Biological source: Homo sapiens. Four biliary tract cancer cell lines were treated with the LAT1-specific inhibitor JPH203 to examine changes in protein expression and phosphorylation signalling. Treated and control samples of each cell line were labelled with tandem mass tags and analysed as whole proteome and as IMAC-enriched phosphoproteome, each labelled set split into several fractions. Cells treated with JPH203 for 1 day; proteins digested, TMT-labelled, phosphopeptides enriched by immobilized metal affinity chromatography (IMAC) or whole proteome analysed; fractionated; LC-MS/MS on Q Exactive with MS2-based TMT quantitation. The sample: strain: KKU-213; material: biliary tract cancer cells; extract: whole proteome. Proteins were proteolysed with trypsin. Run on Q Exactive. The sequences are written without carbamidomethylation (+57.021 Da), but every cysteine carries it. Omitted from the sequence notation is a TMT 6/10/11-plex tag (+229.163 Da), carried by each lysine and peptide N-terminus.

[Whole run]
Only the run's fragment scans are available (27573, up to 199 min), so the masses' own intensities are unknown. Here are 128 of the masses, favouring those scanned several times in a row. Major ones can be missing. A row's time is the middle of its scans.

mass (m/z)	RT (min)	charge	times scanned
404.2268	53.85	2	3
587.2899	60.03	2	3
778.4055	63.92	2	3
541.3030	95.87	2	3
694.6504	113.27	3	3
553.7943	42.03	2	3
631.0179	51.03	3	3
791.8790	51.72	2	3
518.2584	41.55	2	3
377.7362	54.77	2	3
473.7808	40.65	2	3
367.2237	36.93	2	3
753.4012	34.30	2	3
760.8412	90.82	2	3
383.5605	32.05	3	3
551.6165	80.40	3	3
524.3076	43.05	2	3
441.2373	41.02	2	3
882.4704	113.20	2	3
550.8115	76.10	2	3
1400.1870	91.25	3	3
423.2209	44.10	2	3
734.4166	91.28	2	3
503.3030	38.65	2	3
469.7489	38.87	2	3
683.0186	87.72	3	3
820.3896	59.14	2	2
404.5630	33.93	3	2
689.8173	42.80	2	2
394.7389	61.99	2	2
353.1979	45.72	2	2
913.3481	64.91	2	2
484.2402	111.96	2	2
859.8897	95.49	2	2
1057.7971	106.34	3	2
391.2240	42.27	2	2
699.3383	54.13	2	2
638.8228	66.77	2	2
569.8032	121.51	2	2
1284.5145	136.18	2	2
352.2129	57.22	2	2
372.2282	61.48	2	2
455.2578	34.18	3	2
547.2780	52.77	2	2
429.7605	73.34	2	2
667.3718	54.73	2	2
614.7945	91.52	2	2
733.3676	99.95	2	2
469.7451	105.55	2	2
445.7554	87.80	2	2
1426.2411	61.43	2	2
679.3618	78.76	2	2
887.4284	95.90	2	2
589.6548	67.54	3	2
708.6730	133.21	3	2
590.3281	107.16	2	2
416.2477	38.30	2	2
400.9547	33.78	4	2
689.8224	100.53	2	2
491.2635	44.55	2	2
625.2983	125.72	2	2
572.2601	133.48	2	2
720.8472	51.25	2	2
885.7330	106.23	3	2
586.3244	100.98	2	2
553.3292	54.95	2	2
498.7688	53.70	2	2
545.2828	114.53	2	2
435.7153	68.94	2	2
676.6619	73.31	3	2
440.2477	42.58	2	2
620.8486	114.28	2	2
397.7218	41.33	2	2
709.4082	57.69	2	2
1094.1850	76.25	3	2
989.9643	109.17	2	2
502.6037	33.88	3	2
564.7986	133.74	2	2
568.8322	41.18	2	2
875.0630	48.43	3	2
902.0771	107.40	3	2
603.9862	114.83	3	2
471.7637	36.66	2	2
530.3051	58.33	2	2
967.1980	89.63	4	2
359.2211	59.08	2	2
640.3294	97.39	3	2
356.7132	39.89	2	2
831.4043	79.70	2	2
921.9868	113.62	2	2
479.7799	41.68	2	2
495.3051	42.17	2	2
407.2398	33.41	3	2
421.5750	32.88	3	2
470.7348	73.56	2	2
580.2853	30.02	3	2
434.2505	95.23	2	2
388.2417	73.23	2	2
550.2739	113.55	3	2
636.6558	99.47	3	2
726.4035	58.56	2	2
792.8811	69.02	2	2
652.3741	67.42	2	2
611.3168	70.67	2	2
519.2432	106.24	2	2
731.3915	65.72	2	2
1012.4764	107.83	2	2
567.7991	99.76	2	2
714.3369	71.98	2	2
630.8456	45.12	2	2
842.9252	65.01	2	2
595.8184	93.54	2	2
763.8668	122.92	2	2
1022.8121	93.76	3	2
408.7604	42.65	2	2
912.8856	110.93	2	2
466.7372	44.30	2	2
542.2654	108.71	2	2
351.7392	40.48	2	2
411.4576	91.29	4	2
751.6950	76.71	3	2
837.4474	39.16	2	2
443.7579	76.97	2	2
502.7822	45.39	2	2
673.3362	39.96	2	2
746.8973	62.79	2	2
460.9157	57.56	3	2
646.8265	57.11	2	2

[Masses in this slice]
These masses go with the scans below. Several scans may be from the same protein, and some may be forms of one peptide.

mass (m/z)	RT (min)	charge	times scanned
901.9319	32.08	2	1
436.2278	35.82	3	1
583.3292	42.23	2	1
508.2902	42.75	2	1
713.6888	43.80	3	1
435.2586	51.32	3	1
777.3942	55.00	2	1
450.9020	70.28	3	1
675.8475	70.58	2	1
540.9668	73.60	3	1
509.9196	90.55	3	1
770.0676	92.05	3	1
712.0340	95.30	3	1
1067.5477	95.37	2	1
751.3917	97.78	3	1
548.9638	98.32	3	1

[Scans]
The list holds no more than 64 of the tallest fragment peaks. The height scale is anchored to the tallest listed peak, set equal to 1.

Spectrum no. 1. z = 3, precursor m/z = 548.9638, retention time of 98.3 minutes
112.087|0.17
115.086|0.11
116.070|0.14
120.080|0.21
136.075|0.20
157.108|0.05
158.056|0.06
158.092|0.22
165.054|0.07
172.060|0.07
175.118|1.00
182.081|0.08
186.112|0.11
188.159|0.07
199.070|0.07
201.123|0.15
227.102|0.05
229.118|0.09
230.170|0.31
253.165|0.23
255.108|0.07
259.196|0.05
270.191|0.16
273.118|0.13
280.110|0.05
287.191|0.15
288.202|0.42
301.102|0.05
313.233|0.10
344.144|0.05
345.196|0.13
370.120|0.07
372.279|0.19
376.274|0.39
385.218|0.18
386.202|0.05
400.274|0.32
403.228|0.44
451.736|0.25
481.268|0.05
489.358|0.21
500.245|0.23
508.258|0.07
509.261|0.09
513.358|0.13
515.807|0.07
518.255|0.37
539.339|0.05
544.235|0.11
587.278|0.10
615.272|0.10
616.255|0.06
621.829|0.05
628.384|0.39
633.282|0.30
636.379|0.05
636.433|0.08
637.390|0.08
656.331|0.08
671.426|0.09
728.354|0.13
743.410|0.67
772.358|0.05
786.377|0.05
Peak annotations:
* 175.118 = y1+
* 743.410 = b5+
* 403.228 = y3+
* 628.384 = b4+
* 518.255 = y4+
* 400.274 = b2+
* 230.170 = tag ion
* 633.282 = y5+
* 451.736 = y7++
* 500.245 = y4-H2O+
* 158.092 = y1-NH3+
* 372.279 = a2+
* 385.218 = y3-H2O+
* 112.087 = R-NH3 immonium
* 270.191 = int. LR
* 201.123 = int. LD-CO
* 287.191 = b1+
* 273.118 = y2-NH3+
* 513.358 = b3+
* 615.272 = y5-H2O+
* 229.118 = int. LD
* 616.255 = y5-NH3+
* 621.829 = b9++
* 386.202 = y3-NH3+
* 344.144 = int. LDD
* 259.196 = a1+
* 772.358 = y6-NH3+
* 157.108 = y1-H2O+
Ranked matches:
#1 GLLDDLRN[Deamidated]DLDR - secure, 99%

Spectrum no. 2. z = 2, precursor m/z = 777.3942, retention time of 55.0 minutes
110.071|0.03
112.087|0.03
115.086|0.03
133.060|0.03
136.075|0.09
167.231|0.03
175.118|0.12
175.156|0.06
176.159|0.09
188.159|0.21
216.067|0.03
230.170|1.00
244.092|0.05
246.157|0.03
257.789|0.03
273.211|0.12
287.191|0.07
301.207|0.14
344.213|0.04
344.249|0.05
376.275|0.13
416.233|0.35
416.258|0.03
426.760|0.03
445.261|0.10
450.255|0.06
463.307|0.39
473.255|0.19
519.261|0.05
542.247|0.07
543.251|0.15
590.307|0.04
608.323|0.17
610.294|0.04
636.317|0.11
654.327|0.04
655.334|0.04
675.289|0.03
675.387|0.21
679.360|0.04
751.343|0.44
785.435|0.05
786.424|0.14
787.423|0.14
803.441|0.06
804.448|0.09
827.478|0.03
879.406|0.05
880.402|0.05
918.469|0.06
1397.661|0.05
Peak annotations:
* 230.170 = tag ion
* 751.343 = b5+
* 463.307 = y2+
* 416.233 = b2+
* 675.387 = y4+
* 473.255 = b3+
* 608.323 = a4+
* 301.207 = b1+
* 786.424 = y5-NH3+
* 376.275 = y1+
* 273.211 = a1+
* 636.317 = b4+
* 445.261 = a3+
* 136.075 = Y immonium
* 918.469 = y6+
* 803.441 = y5+
* 785.435 = y5-H2O+
* 244.092 = int. N[Deamidated]Q
* 879.406 = b6+
Ranked matches:
#1 ADGYN[Deamidated]QPDSK - secure, 99%

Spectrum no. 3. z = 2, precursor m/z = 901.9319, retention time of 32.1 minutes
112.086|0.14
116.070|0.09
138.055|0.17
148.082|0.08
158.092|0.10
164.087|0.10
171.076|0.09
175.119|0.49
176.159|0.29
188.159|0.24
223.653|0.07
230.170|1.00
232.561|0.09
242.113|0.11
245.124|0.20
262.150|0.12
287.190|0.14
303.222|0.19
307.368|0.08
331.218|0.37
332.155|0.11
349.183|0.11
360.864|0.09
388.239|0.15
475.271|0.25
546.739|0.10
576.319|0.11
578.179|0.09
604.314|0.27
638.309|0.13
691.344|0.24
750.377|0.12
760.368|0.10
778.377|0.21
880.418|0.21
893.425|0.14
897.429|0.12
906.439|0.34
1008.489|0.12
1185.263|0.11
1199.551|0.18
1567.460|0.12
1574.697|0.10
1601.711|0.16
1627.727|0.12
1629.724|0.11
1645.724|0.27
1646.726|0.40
Peak annotations:
* 230.170 = tag ion
* 175.119 = y1+
* 331.218 = b1+
* 906.439 = b7+
* 604.314 = b4+
* 475.271 = b3+
* 691.344 = b5+
* 778.377 = b6+
* 245.124 = y2-NH3+
* 303.222 = a1+
* 1199.551 = y12+
* 388.239 = b2+
* 893.425 = precursor-NH3++
* 112.086 = R-NH3 immonium
* 638.309 = y6+
* 262.150 = y2+
* 897.429 = y9+
* 576.319 = a4+
* 332.155 = y3-NH3+
* 349.183 = y3+
* 158.092 = y1-NH3+
* 760.368 = b6-H2O+
Ranked matches:
#1 TGSESSQTGTSTTSSR - secure, 99%

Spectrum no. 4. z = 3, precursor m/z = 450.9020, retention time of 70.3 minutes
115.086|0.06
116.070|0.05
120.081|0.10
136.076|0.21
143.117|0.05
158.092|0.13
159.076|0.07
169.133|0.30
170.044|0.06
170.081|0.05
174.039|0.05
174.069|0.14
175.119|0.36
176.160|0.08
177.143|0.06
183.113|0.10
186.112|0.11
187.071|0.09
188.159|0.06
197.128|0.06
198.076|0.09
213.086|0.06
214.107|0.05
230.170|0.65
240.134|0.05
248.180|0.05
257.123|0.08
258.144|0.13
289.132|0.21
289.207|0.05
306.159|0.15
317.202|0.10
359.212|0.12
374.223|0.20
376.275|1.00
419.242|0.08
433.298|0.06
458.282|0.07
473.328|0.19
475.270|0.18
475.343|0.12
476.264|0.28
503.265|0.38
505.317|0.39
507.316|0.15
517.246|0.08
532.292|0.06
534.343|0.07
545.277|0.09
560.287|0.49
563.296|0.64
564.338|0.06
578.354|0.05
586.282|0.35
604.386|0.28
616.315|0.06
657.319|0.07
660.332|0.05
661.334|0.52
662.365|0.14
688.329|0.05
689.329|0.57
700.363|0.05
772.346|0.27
Peak annotations:
* 230.170 = tag ion
* 563.296 = y5+
* 689.329 = b5+
* 661.334 = a5+
* 560.287 = b4+
* 503.265 = b3+
* 175.119 = y1+
* 476.264 = y4+
* 289.132 = y2-NH3+
* 374.223 = b2+
* 475.270 = a3+
* 306.159 = y2+
* 662.365 = y6+
* 158.092 = y1-NH3+
* 258.144 = int. SGL
* 317.202 = b1+
* 419.242 = y3+
* 532.292 = a4+
* 240.134 = int. SGL-H2O
* 289.207 = a1+
Ranked matches:
#1 SGEGEVSGLMR - secure, 99%

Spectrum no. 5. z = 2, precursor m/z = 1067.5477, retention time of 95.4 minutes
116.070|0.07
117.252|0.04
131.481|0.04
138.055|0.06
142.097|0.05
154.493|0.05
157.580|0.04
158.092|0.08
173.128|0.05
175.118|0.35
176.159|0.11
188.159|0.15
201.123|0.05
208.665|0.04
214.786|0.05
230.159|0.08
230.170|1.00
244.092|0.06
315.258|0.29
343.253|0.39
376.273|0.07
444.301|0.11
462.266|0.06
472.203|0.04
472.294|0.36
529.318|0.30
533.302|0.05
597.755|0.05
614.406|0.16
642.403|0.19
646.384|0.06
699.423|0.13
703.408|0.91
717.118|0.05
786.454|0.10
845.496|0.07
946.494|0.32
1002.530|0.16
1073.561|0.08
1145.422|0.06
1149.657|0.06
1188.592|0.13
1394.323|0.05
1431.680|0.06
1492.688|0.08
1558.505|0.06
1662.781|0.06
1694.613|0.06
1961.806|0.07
Peak annotations:
* 230.170 = tag ion
* 703.408 = y7+
* 343.253 = b1+
* 472.294 = b2+
* 175.118 = y1+
* 946.494 = y9+
* 529.318 = b3+
* 315.258 = a1+
* 642.403 = b4+
* 1002.530 = b8+
* 614.406 = a4+
* 699.423 = b5+
* 1188.592 = b10+
* 444.301 = a2+
* 786.454 = b6+
* 1073.561 = b9+
* 158.092 = y1-NH3+
* 1492.688 = y15+
* 1431.680 = b12+
* 462.266 = y4+
* 646.384 = y6+
* 1662.781 = y17+
* 244.092 = int. DQ
* 533.302 = y5+
* 173.128 = int. TV-CO
* 201.123 = int. TV
Ranked matches:
#1 LEGLGSSEADQDGLASTVR - secure, 99%

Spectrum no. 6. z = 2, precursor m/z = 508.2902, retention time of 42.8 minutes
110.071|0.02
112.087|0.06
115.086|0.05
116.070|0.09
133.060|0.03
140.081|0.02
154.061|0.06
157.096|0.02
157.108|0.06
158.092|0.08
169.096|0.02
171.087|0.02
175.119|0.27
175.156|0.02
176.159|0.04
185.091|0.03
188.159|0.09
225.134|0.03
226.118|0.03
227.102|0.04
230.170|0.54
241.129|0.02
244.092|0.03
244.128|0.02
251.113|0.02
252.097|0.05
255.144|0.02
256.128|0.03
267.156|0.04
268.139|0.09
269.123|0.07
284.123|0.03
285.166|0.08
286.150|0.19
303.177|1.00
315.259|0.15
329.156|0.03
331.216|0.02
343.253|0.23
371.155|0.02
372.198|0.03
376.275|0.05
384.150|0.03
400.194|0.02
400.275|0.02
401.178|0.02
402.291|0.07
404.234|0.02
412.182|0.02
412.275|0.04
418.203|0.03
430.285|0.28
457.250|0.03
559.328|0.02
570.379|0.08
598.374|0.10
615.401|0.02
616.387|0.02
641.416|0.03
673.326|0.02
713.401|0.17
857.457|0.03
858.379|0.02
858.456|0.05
Peak annotations:
* 303.177 = y2+
* 230.170 = tag ion
* 430.285 = b2+
* 175.119 = y1+
* 343.253 = b1+
* 286.150 = y2-NH3+
* 713.401 = b5+
* 315.259 = a1+
* 598.374 = b4+
* 158.092 = y1-NH3+
* 570.379 = a4+
* 285.166 = y2-H2O+
* 402.291 = a2+
* 157.108 = y1-H2O+
* 112.087 = R-NH3 immonium
* 412.275 = b2-H2O+
* 284.123 = int. PAN[Deamidated]
* 418.203 = y3+
* 244.092 = int. N[Deamidated]Q
* 256.128 = int. SPA
* 185.091 = int. SP
* 169.096 = int. PA
* 401.178 = y3-NH3+
* 157.096 = int. SP-CO
* 400.194 = y3-H2O+
* 673.326 = y6+
* 371.155 = int. SPAN[Deamidated]
* 412.182 = int. PAN[Deamidated]Q
Ranked matches:
#1 LSPAN[Deamidated]QR - secure, 99%

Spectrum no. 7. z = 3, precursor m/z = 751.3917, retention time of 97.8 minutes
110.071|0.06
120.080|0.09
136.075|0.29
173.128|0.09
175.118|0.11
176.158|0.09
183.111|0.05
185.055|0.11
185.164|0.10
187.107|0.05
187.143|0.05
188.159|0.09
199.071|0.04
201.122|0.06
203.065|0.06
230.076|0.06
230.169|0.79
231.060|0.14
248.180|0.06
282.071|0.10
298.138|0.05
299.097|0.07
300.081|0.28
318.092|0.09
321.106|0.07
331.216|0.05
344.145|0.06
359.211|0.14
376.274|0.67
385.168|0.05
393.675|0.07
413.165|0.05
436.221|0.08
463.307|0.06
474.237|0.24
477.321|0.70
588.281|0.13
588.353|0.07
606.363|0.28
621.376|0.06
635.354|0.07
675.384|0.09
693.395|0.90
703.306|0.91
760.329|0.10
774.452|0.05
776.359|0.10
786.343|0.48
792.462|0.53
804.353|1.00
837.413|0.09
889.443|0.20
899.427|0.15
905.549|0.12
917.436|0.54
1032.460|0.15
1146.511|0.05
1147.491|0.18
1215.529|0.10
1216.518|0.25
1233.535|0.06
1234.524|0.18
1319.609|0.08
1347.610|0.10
Peak annotations:
* 804.353 = b5+
* 703.306 = b4+
* 693.395 = y4+
* 230.169 = tag ion
* 477.321 = y2+
* 376.274 = y1+
* 917.436 = b6+
* 792.462 = y5+
* 786.343 = b5-H2O+
* 606.363 = y3+
* 300.081 = int. N[Deamidated]DS-H2O
* 1216.518 = b9-H2O+
* 474.237 = b2+
* 889.443 = a6+
* 1234.524 = b9+
* 1147.491 = b8+
* 1032.460 = b7+
* 899.427 = b6-H2O+
* 231.060 = int. N[Deamidated]D
* 359.211 = b1+
* 588.281 = b3+
* 905.549 = y6+
* 185.055 = int. DS-H2O
* 1347.610 = b10+
* 776.359 = a5+
* 318.092 = int. N[Deamidated]DS
* 173.128 = int. SL-CO
* 675.384 = y4-H2O+
* 1319.609 = a10+
* 588.353 = y3-H2O+
* 201.122 = int. SL
* 203.065 = int. DS
* 230.076 = int. DN
* 344.145 = int. IN[Deamidated]D
* 187.107 = int. VS
* 331.216 = a1+
* 774.452 = y5-H2O+
* 183.111 = int. SL-H2O
Ranked matches:
#1 EDNDTIN[Deamidated]DSLIVSETK - secure, 98%

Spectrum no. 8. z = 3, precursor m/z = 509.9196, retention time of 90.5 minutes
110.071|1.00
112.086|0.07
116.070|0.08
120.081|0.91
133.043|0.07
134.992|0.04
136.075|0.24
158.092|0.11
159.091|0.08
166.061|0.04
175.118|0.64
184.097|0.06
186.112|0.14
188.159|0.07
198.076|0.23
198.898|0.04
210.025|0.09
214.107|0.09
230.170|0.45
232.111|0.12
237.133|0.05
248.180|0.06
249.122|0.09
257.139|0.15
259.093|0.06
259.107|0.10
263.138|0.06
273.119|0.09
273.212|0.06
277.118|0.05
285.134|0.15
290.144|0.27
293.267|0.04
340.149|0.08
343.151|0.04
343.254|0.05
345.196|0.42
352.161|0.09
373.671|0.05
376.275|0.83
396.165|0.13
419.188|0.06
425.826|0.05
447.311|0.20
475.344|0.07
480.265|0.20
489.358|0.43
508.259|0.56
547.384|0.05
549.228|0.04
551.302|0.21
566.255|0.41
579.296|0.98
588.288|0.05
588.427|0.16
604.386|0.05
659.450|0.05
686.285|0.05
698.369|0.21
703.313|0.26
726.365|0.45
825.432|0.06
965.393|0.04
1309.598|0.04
Peak annotations:
* 110.071 = H immonium
* 579.296 = b3+
* 120.081 = F immonium
* 175.118 = y1+
* 508.259 = b2+
* 726.365 = b4+
* 230.170 = tag ion
* 345.196 = b1+
* 566.255 = y4+
* 290.144 = y2+
* 703.313 = y5+
* 136.075 = Y immonium
* 551.302 = a3+
* 698.369 = a4+
* 480.265 = a2+
* 285.134 = int. HF
* 257.139 = int. HF-CO
* 158.092 = y1-NH3+
* 259.107 = int. FE-H2O
* 273.119 = y2-NH3+
* 352.161 = y5++
* 249.122 = int. FE-CO
* 112.086 = R-NH3 immonium
* 825.432 = b5+
* 419.188 = y3+
* 277.118 = int. FE
* 237.133 = int. VH
* 686.285 = y5-NH3+
* 549.228 = y4-NH3+
Ranked matches:
#1 DYAFVHFEDR - secure, 99%

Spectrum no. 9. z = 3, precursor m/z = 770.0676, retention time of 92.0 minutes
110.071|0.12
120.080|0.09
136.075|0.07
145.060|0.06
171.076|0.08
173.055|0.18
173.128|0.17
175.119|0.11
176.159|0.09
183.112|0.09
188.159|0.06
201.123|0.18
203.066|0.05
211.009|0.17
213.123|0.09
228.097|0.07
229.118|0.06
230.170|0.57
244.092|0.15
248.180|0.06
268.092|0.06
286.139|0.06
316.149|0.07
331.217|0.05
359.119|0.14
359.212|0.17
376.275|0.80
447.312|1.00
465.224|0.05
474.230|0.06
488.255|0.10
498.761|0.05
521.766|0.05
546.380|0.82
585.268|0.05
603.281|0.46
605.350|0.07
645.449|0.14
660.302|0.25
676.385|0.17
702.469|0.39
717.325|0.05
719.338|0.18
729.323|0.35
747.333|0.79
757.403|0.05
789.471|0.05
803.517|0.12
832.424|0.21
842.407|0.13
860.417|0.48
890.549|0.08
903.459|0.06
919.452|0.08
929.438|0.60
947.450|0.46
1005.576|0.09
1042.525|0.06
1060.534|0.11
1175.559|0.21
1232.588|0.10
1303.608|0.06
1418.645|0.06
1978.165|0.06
Peak annotations:
* 447.312 = y2+
* 546.380 = y3+
* 376.275 = y1+
* 747.333 = b5+
* 929.438 = b7-H2O+
* 230.170 = tag ion
* 860.417 = b6+
* 947.450 = b7+
* 603.281 = b3+
* 702.469 = y5+
* 729.323 = b5-H2O+
* 660.302 = b4+
* 832.424 = a6+
* 1175.559 = b9+
* 201.123 = int. SL
* 173.055 = int. DG
* 719.338 = a5+
* 359.212 = b1+
* 173.128 = int. SL-CO
* 244.092 = int. DGA
* 645.449 = y4+
* 359.119 = int. DGAD
* 842.407 = b6-H2O+
* 803.517 = y6+
* 1060.534 = b8+
* 1232.588 = b10+
* 488.255 = b2+
* 183.112 = int. SL-H2O
* 1005.576 = y8+
* 919.452 = a7+
* 890.549 = y7+
* 316.149 = int. SLD
* 1418.645 = b12+
* 1042.525 = b8-H2O+
* 1303.608 = b11+
* 145.060 = int. GS
* 229.118 = int. LD
* 286.139 = int. LDG
* 331.217 = a1+
* 203.066 = int. DS
* 585.268 = b3-H2O+
Ranked matches:
#1 EEDGSLSLDGADSTGVVAK - secure, 99%

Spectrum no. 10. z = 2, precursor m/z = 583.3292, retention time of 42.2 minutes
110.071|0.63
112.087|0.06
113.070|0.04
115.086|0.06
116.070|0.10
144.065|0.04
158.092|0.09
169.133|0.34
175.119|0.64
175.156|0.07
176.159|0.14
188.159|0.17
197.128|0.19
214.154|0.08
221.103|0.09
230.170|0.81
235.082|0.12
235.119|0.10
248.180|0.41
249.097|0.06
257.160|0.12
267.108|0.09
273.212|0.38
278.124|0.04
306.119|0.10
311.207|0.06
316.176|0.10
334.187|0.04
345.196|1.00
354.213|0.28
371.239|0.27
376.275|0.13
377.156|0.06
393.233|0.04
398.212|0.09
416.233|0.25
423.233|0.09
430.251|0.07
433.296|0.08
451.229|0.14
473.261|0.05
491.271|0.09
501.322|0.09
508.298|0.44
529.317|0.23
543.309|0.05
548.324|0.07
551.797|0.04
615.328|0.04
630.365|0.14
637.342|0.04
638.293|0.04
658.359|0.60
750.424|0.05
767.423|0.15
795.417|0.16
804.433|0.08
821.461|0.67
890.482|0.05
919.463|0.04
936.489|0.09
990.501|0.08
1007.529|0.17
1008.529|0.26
Peak annotations:
* 345.196 = b1+
* 230.170 = tag ion
* 821.461 = y7+
* 175.119 = y1+
* 110.071 = H immonium
* 658.359 = b4+
* 508.298 = y4+
* 169.133 = int. PV-CO
* 354.213 = y3-NH3+
* 371.239 = y3+
* 416.233 = b2+
* 529.317 = b3+
* 197.128 = int. PV
* 795.417 = b5+
* 767.423 = a5+
* 630.365 = a4+
* 451.229 = int. AIEH
* 257.160 = y2-NH3+
* 235.119 = int. HP
* 158.092 = y1-NH3+
* 491.271 = y4-NH3+
* 398.212 = b5++
* 267.108 = int. EH
* 501.322 = a3+
* 804.433 = y7-NH3+
* 112.087 = R-NH3 immonium
* 249.097 = int. EH-H2O
* 750.424 = y6+
* 334.187 = int. HPV
* 637.342 = y5+
Ranked matches:
#1 N[Deamidated]AIEHPVR - secure, 99%

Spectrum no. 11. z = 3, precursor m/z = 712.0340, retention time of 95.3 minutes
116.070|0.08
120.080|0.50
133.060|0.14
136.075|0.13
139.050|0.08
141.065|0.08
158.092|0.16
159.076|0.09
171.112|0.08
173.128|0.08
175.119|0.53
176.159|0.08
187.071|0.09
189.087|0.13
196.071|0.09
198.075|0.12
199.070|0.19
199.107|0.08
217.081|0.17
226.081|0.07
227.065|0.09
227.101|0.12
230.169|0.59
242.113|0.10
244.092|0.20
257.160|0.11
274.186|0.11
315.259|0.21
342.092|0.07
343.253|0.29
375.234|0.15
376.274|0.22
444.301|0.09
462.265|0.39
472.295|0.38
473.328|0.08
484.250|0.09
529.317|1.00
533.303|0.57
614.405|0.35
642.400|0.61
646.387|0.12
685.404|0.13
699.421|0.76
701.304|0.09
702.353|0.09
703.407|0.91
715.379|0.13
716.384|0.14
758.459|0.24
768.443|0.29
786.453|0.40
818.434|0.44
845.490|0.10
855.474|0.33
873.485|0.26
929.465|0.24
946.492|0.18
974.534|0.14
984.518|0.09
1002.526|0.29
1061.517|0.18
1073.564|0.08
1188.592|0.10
Same neutral mass as scan 5, in a different charge state and at about the same time. The peaks in common include that scan's b9+, b10+, y1+, y4+, y5+, y6+, y7+ and y9+.
Peak annotations:
* 529.317 = b3+
* 703.407 = y7+
* 699.421 = b5+
* 642.400 = b4+
* 230.169 = tag ion
* 533.303 = y5+
* 175.119 = y1+
* 818.434 = y8+
* 786.453 = b6+
* 462.265 = y4+
* 472.295 = b2+
* 614.405 = a4+
* 855.474 = b7-H2O+
* 1002.526 = b8+
* 343.253 = b1+
* 768.443 = b6-H2O+
* 873.485 = b7+
* 758.459 = a6+
* 929.465 = y9-NH3+
* 315.259 = a1+
* 244.092 = int. DQ
* 199.070 = int. SE-H2O
* 946.492 = y9+
* 1061.517 = y10+
* 217.081 = int. SE
* 158.092 = y1-NH3+
* 375.234 = y3+
* 974.534 = a8+
* 189.087 = int. ST
* 646.387 = y6+
* 257.160 = y2-NH3+
* 274.186 = y2+
* 1188.592 = b10+
* 845.490 = a7+
* 984.518 = b8-H2O+
* 444.301 = a2+
* 187.071 = int. EG
* 159.076 = int. AS
* 141.065 = int. AS-H2O
* 171.112 = int. GL
* 1073.564 = b9+
Ranked matches:
#1 LEGLGSSEADQDGLASTVR - secure, 99%

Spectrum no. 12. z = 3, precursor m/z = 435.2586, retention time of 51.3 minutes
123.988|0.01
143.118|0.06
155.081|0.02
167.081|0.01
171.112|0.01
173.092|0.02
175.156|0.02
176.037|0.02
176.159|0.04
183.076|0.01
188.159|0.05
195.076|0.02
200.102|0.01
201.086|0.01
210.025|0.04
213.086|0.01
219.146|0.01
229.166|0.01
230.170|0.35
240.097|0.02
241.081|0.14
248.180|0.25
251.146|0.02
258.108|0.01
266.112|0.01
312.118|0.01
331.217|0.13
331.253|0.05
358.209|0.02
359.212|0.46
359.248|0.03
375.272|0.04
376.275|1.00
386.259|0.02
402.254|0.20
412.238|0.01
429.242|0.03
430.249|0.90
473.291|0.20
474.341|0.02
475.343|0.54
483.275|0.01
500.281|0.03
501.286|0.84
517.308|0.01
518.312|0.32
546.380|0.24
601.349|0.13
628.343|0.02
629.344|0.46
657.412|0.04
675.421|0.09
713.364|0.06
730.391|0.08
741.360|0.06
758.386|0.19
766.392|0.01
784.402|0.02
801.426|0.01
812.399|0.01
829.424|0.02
Peak annotations:
* 376.275 = y1+
* 430.249 = b2+
* 501.286 = b3+
* 475.343 = y2+
* 629.344 = b4+
* 359.212 = b1+
* 230.170 = tag ion
* 546.380 = y3+
* 402.254 = a2+
* 758.386 = b5+
* 331.217 = a1+
* 601.349 = a4+
* 675.421 = y4+
* 730.391 = a5+
* 741.360 = b5-NH3+
* 143.118 = int. AV-CO
* 657.412 = y4-H2O+
* 359.248 = y1-NH3+
* 829.424 = b6+
* 240.097 = int. QE-H2O
* 173.092 = int. EA-CO
* 483.275 = b3-H2O+
* 258.108 = int. QE
* 801.426 = a6+
* 183.076 = int. EA-H2O
* 812.399 = b6-NH3+
* 200.102 = int. AQ
* 171.112 = int. AV
* 201.086 = int. EA
* 412.238 = b2-H2O+
Ranked matches:
#1 EAAQEAVK - secure, 99%

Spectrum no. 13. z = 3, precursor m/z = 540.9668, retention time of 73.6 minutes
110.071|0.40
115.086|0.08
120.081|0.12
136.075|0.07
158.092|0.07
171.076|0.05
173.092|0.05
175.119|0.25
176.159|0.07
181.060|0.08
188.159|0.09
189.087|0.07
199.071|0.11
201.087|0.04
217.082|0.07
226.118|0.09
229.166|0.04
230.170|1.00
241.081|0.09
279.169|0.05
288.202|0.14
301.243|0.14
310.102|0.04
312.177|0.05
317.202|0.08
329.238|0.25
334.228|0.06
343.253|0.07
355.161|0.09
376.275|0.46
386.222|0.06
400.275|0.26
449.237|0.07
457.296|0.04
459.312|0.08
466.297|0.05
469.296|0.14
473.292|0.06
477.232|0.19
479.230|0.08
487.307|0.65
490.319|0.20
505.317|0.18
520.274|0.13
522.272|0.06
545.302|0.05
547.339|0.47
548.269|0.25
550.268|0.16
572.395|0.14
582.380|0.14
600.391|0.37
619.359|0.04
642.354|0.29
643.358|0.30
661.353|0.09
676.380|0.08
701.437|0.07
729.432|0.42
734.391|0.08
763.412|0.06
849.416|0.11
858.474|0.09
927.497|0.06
Peak annotations:
* 230.170 = tag ion
* 487.307 = b3+
* 547.339 = y3+
* 376.275 = y1+
* 729.432 = b5+
* 600.391 = b4+
* 400.275 = b2+
* 329.238 = b1+
* 490.319 = y2+
* 572.395 = a4+
* 469.296 = b3-H2O+
* 301.243 = a1+
* 582.380 = b4-H2O+
* 199.071 = int. ES-H2O
* 858.474 = b6+
* 459.312 = a3+
* 676.380 = y4+
* 701.437 = a5+
* 189.087 = int. ES-CO
* 217.082 = int. ES
* 473.292 = y2-NH3+
* 927.497 = b7-H2O+
* 763.412 = y5+
Ranked matches:
#1 VASLEESEGNK - secure, 99%
Probably co-isolated: SCALAEDPQELR/3 at m/z 539.94, with y1+ 175.119, y2+ 288.202, b2+ 477.232, y4+ 545.302, b3+ 548.269, y5+ 642.354, b4+ 661.353

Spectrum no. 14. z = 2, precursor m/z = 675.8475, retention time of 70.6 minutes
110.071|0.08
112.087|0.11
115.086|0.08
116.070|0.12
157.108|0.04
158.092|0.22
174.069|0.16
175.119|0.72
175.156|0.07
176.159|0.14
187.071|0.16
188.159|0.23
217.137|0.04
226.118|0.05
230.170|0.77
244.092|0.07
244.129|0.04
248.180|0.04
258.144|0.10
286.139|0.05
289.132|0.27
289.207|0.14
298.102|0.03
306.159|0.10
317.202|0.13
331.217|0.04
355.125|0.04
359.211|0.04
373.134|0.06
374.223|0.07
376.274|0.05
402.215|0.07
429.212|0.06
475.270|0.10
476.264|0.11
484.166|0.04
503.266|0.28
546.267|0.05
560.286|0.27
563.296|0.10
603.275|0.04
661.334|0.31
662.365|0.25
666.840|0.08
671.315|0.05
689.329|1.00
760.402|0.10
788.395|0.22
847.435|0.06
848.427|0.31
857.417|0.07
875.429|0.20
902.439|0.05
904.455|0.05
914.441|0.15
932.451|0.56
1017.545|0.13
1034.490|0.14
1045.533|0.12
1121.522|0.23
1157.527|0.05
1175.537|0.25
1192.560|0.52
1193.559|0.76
The same neutral mass as scan 4, in a different charge state and at about the same time. Recurring here: scan 4's b3+, b4+, b5+, y1+, y2+, y4+, y5+ and y6+.
Peak annotations:
* 689.329 = b5+
* 230.170 = tag ion
* 175.119 = y1+
* 932.451 = b8+
* 848.427 = y8+
* 661.334 = a5+
* 503.266 = b3+
* 289.132 = y2-NH3+
* 560.286 = b4+
* 662.365 = y6+
* 788.395 = b6+
* 158.092 = y1-NH3+
* 875.429 = b7+
* 187.071 = int. GE
* 914.441 = b8-H2O+
* 1034.490 = y10+
* 289.207 = a1+
* 317.202 = b1+
* 1017.545 = a9+
* 1045.533 = b9+
* 476.264 = y4+
* 112.087 = R-NH3 immonium
* 760.402 = a6+
* 258.144 = int. SGL
* 475.270 = a3+
* 306.159 = y2+
* 563.296 = y5+
* 666.840 = precursor-H2O++
* 374.223 = b2+
* 857.417 = b7-H2O+
* 244.092 = int. GEG
* 402.215 = y3-NH3+
* 847.435 = a7+
* 373.134 = int. GEGE
* 904.455 = a8+
* 286.139 = int. GEV
* 671.315 = b5-H2O+
* 546.267 = y5-NH3+
* 226.118 = int. VSG-H2O
* 244.129 = int. VSG
* 157.108 = y1-H2O+
Ranked matches:
#1 SGEGEVSGLMR - secure, 99%

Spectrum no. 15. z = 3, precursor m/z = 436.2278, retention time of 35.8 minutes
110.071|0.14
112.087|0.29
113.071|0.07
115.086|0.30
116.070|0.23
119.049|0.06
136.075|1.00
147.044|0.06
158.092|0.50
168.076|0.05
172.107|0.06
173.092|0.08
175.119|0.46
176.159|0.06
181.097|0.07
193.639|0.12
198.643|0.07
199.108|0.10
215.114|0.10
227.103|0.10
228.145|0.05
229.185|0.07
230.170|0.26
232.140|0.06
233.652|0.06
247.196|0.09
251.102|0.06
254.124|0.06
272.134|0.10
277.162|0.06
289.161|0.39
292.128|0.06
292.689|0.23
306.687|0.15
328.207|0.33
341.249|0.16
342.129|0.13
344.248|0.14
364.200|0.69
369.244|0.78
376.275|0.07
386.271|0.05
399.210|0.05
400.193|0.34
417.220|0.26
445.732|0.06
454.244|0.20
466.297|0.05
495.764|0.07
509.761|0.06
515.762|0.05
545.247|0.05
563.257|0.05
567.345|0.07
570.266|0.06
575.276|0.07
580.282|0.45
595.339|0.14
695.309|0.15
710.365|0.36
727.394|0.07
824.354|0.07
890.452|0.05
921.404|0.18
Peak annotations:
* 136.075 = Y immonium
* 364.200 = b4++
* 158.092 = y1-NH3+
* 175.119 = y1+
* 580.282 = y5+
* 289.161 = y3+
* 710.365 = b4-NH3+
* 400.193 = y4-NH3+
* 112.087 = R-NH3 immonium
* 417.220 = y4+
* 230.170 = tag ion
* 921.404 = y8+
* 306.687 = b3++
* 695.309 = y6+
* 595.339 = b3-NH3+
* 342.129 = int. PED
* 193.639 = b1++
* 272.134 = y3-NH3+
* 215.114 = y2-NH3+
* 199.108 = int. PE-CO
* 227.103 = int. PE
* 727.394 = b4+
* 824.354 = y7+
* 445.732 = b5++
* 232.140 = y2+
* 509.761 = b6++
* 292.128 = int. YQ
* 233.652 = b2-NH3++
* 563.257 = y5-NH3+
* 466.297 = b2-NH3+
* 399.210 = y4-H2O+
* 386.271 = b1+
* 890.452 = b5+
Ranked matches:
#1 RPEDYQGGR - secure, 99%

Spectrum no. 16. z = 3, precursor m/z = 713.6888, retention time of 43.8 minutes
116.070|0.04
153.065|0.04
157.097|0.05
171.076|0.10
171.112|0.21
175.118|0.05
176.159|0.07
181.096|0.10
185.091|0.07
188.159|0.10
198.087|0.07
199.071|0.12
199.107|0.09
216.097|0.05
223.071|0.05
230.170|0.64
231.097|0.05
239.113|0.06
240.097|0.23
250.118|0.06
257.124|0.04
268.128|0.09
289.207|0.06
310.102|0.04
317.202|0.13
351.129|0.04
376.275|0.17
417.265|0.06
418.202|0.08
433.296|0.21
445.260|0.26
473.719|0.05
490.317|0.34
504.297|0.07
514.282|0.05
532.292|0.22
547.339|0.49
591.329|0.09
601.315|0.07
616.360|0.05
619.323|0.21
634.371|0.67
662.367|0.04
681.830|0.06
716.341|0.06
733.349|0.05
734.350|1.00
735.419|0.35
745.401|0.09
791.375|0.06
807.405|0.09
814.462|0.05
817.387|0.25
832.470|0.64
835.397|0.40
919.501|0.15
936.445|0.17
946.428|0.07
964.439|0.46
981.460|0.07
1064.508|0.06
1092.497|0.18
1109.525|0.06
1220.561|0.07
Peak annotations:
* 734.350 = b5+
* 634.371 = y5+
* 832.470 = y7+
* 230.170 = tag ion
* 547.339 = y4+
* 964.439 = b7+
* 835.397 = b6+
* 735.419 = y6+
* 490.317 = y3+
* 445.260 = b2+
* 817.387 = b6-H2O+
* 532.292 = b3+
* 619.323 = b4+
* 433.296 = y2+
* 171.112 = int. PT-CO
* 1092.497 = b8+
* 936.445 = a7+
* 376.275 = y1+
* 919.501 = y8+
* 317.202 = b1+
* 181.096 = int. PT-H2O
* 591.329 = a4+
* 199.107 = int. PT
* 807.405 = a6+
* 946.428 = b7-H2O+
* 1220.561 = b9+
* 504.297 = a3+
* 198.087 = int. QS-H2O
* 185.091 = int. SP
* 601.315 = b4-H2O+
* 417.265 = a2+
* 289.207 = a1+
* 716.341 = b5-H2O+
* 1064.508 = a8+
* 216.097 = int. QS
* 231.097 = int. TE
* 814.462 = y7-H2O+
* 514.282 = b3-H2O+
* 157.097 = int. SP-CO
* 616.360 = y5-H2O+
* 257.124 = int. QQ
Ranked matches:
#1 SQSSDTEQQSPTSGGGK - secure, 99%

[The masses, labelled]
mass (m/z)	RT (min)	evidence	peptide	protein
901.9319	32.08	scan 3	TGSESSQTGTSTTSSR	EIF4B
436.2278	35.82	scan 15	RPEDYQGGR	PDIA6
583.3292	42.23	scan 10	N[Deamidated]AIEHPVR	TM9SF2
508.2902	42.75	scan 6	LSPAN[Deamidated]QR	TRIM28
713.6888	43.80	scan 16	SQSSDTEQQSPTSGGGK	EIF4B
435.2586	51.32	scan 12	EAAQEAVK	HNRNPR (or a close relative)
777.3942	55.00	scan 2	ADGYN[Deamidated]QPDSK	HNRNPR (or a close relative)
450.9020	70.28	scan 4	SGEGEVSGLMR	TRIM28
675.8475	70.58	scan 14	SGEGEVSGLMR	TRIM28
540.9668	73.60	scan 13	VASLEESEGNK	CKAP4
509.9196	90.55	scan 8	DYAFVHFEDR	HNRNPR
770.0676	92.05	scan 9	EEDGSLSLDGADSTGVVAK	TRIM28
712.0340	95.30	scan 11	LEGLGSSEADQDGLASTVR	CKAP4
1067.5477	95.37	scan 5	LEGLGSSEADQDGLASTVR	CKAP4
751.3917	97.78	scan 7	EDNDTIN[Deamidated]DSLIVSETK	RIF1
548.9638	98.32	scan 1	GLLDDLRN[Deamidated]DLDR	CKAP4

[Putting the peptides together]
- Scans 1, 5, 11 and 13: 3 peptides of Cytoskeleton-associated protein 4 (CKAP4, Q07065). These scans cover residues 273-283, 455-473 and 579-590 of its 602 residues.
- Scans 2, 8 and 12: 3 peptides of Heterogeneous nuclear ribonucleoprotein R (HNRNPR, O43390). These scans cover residues 217-224, 375-384 and 575-584 of its 633 residues. 2 of the peptides could also come from a close relative.
- Scans 3 and 16: 2 peptides of Eukaryotic translation initiation factor 4B (EIF4B, P23588). These scans cover residues 420-435 and 495-511 of its 611 residues.
- Scans 4, 6, 9 and 14: 3 peptides of Transcription intermediary factor 1-beta (TRIM28, Q13263). These scans cover residues 473-483 and 677-702 of its 835 residues.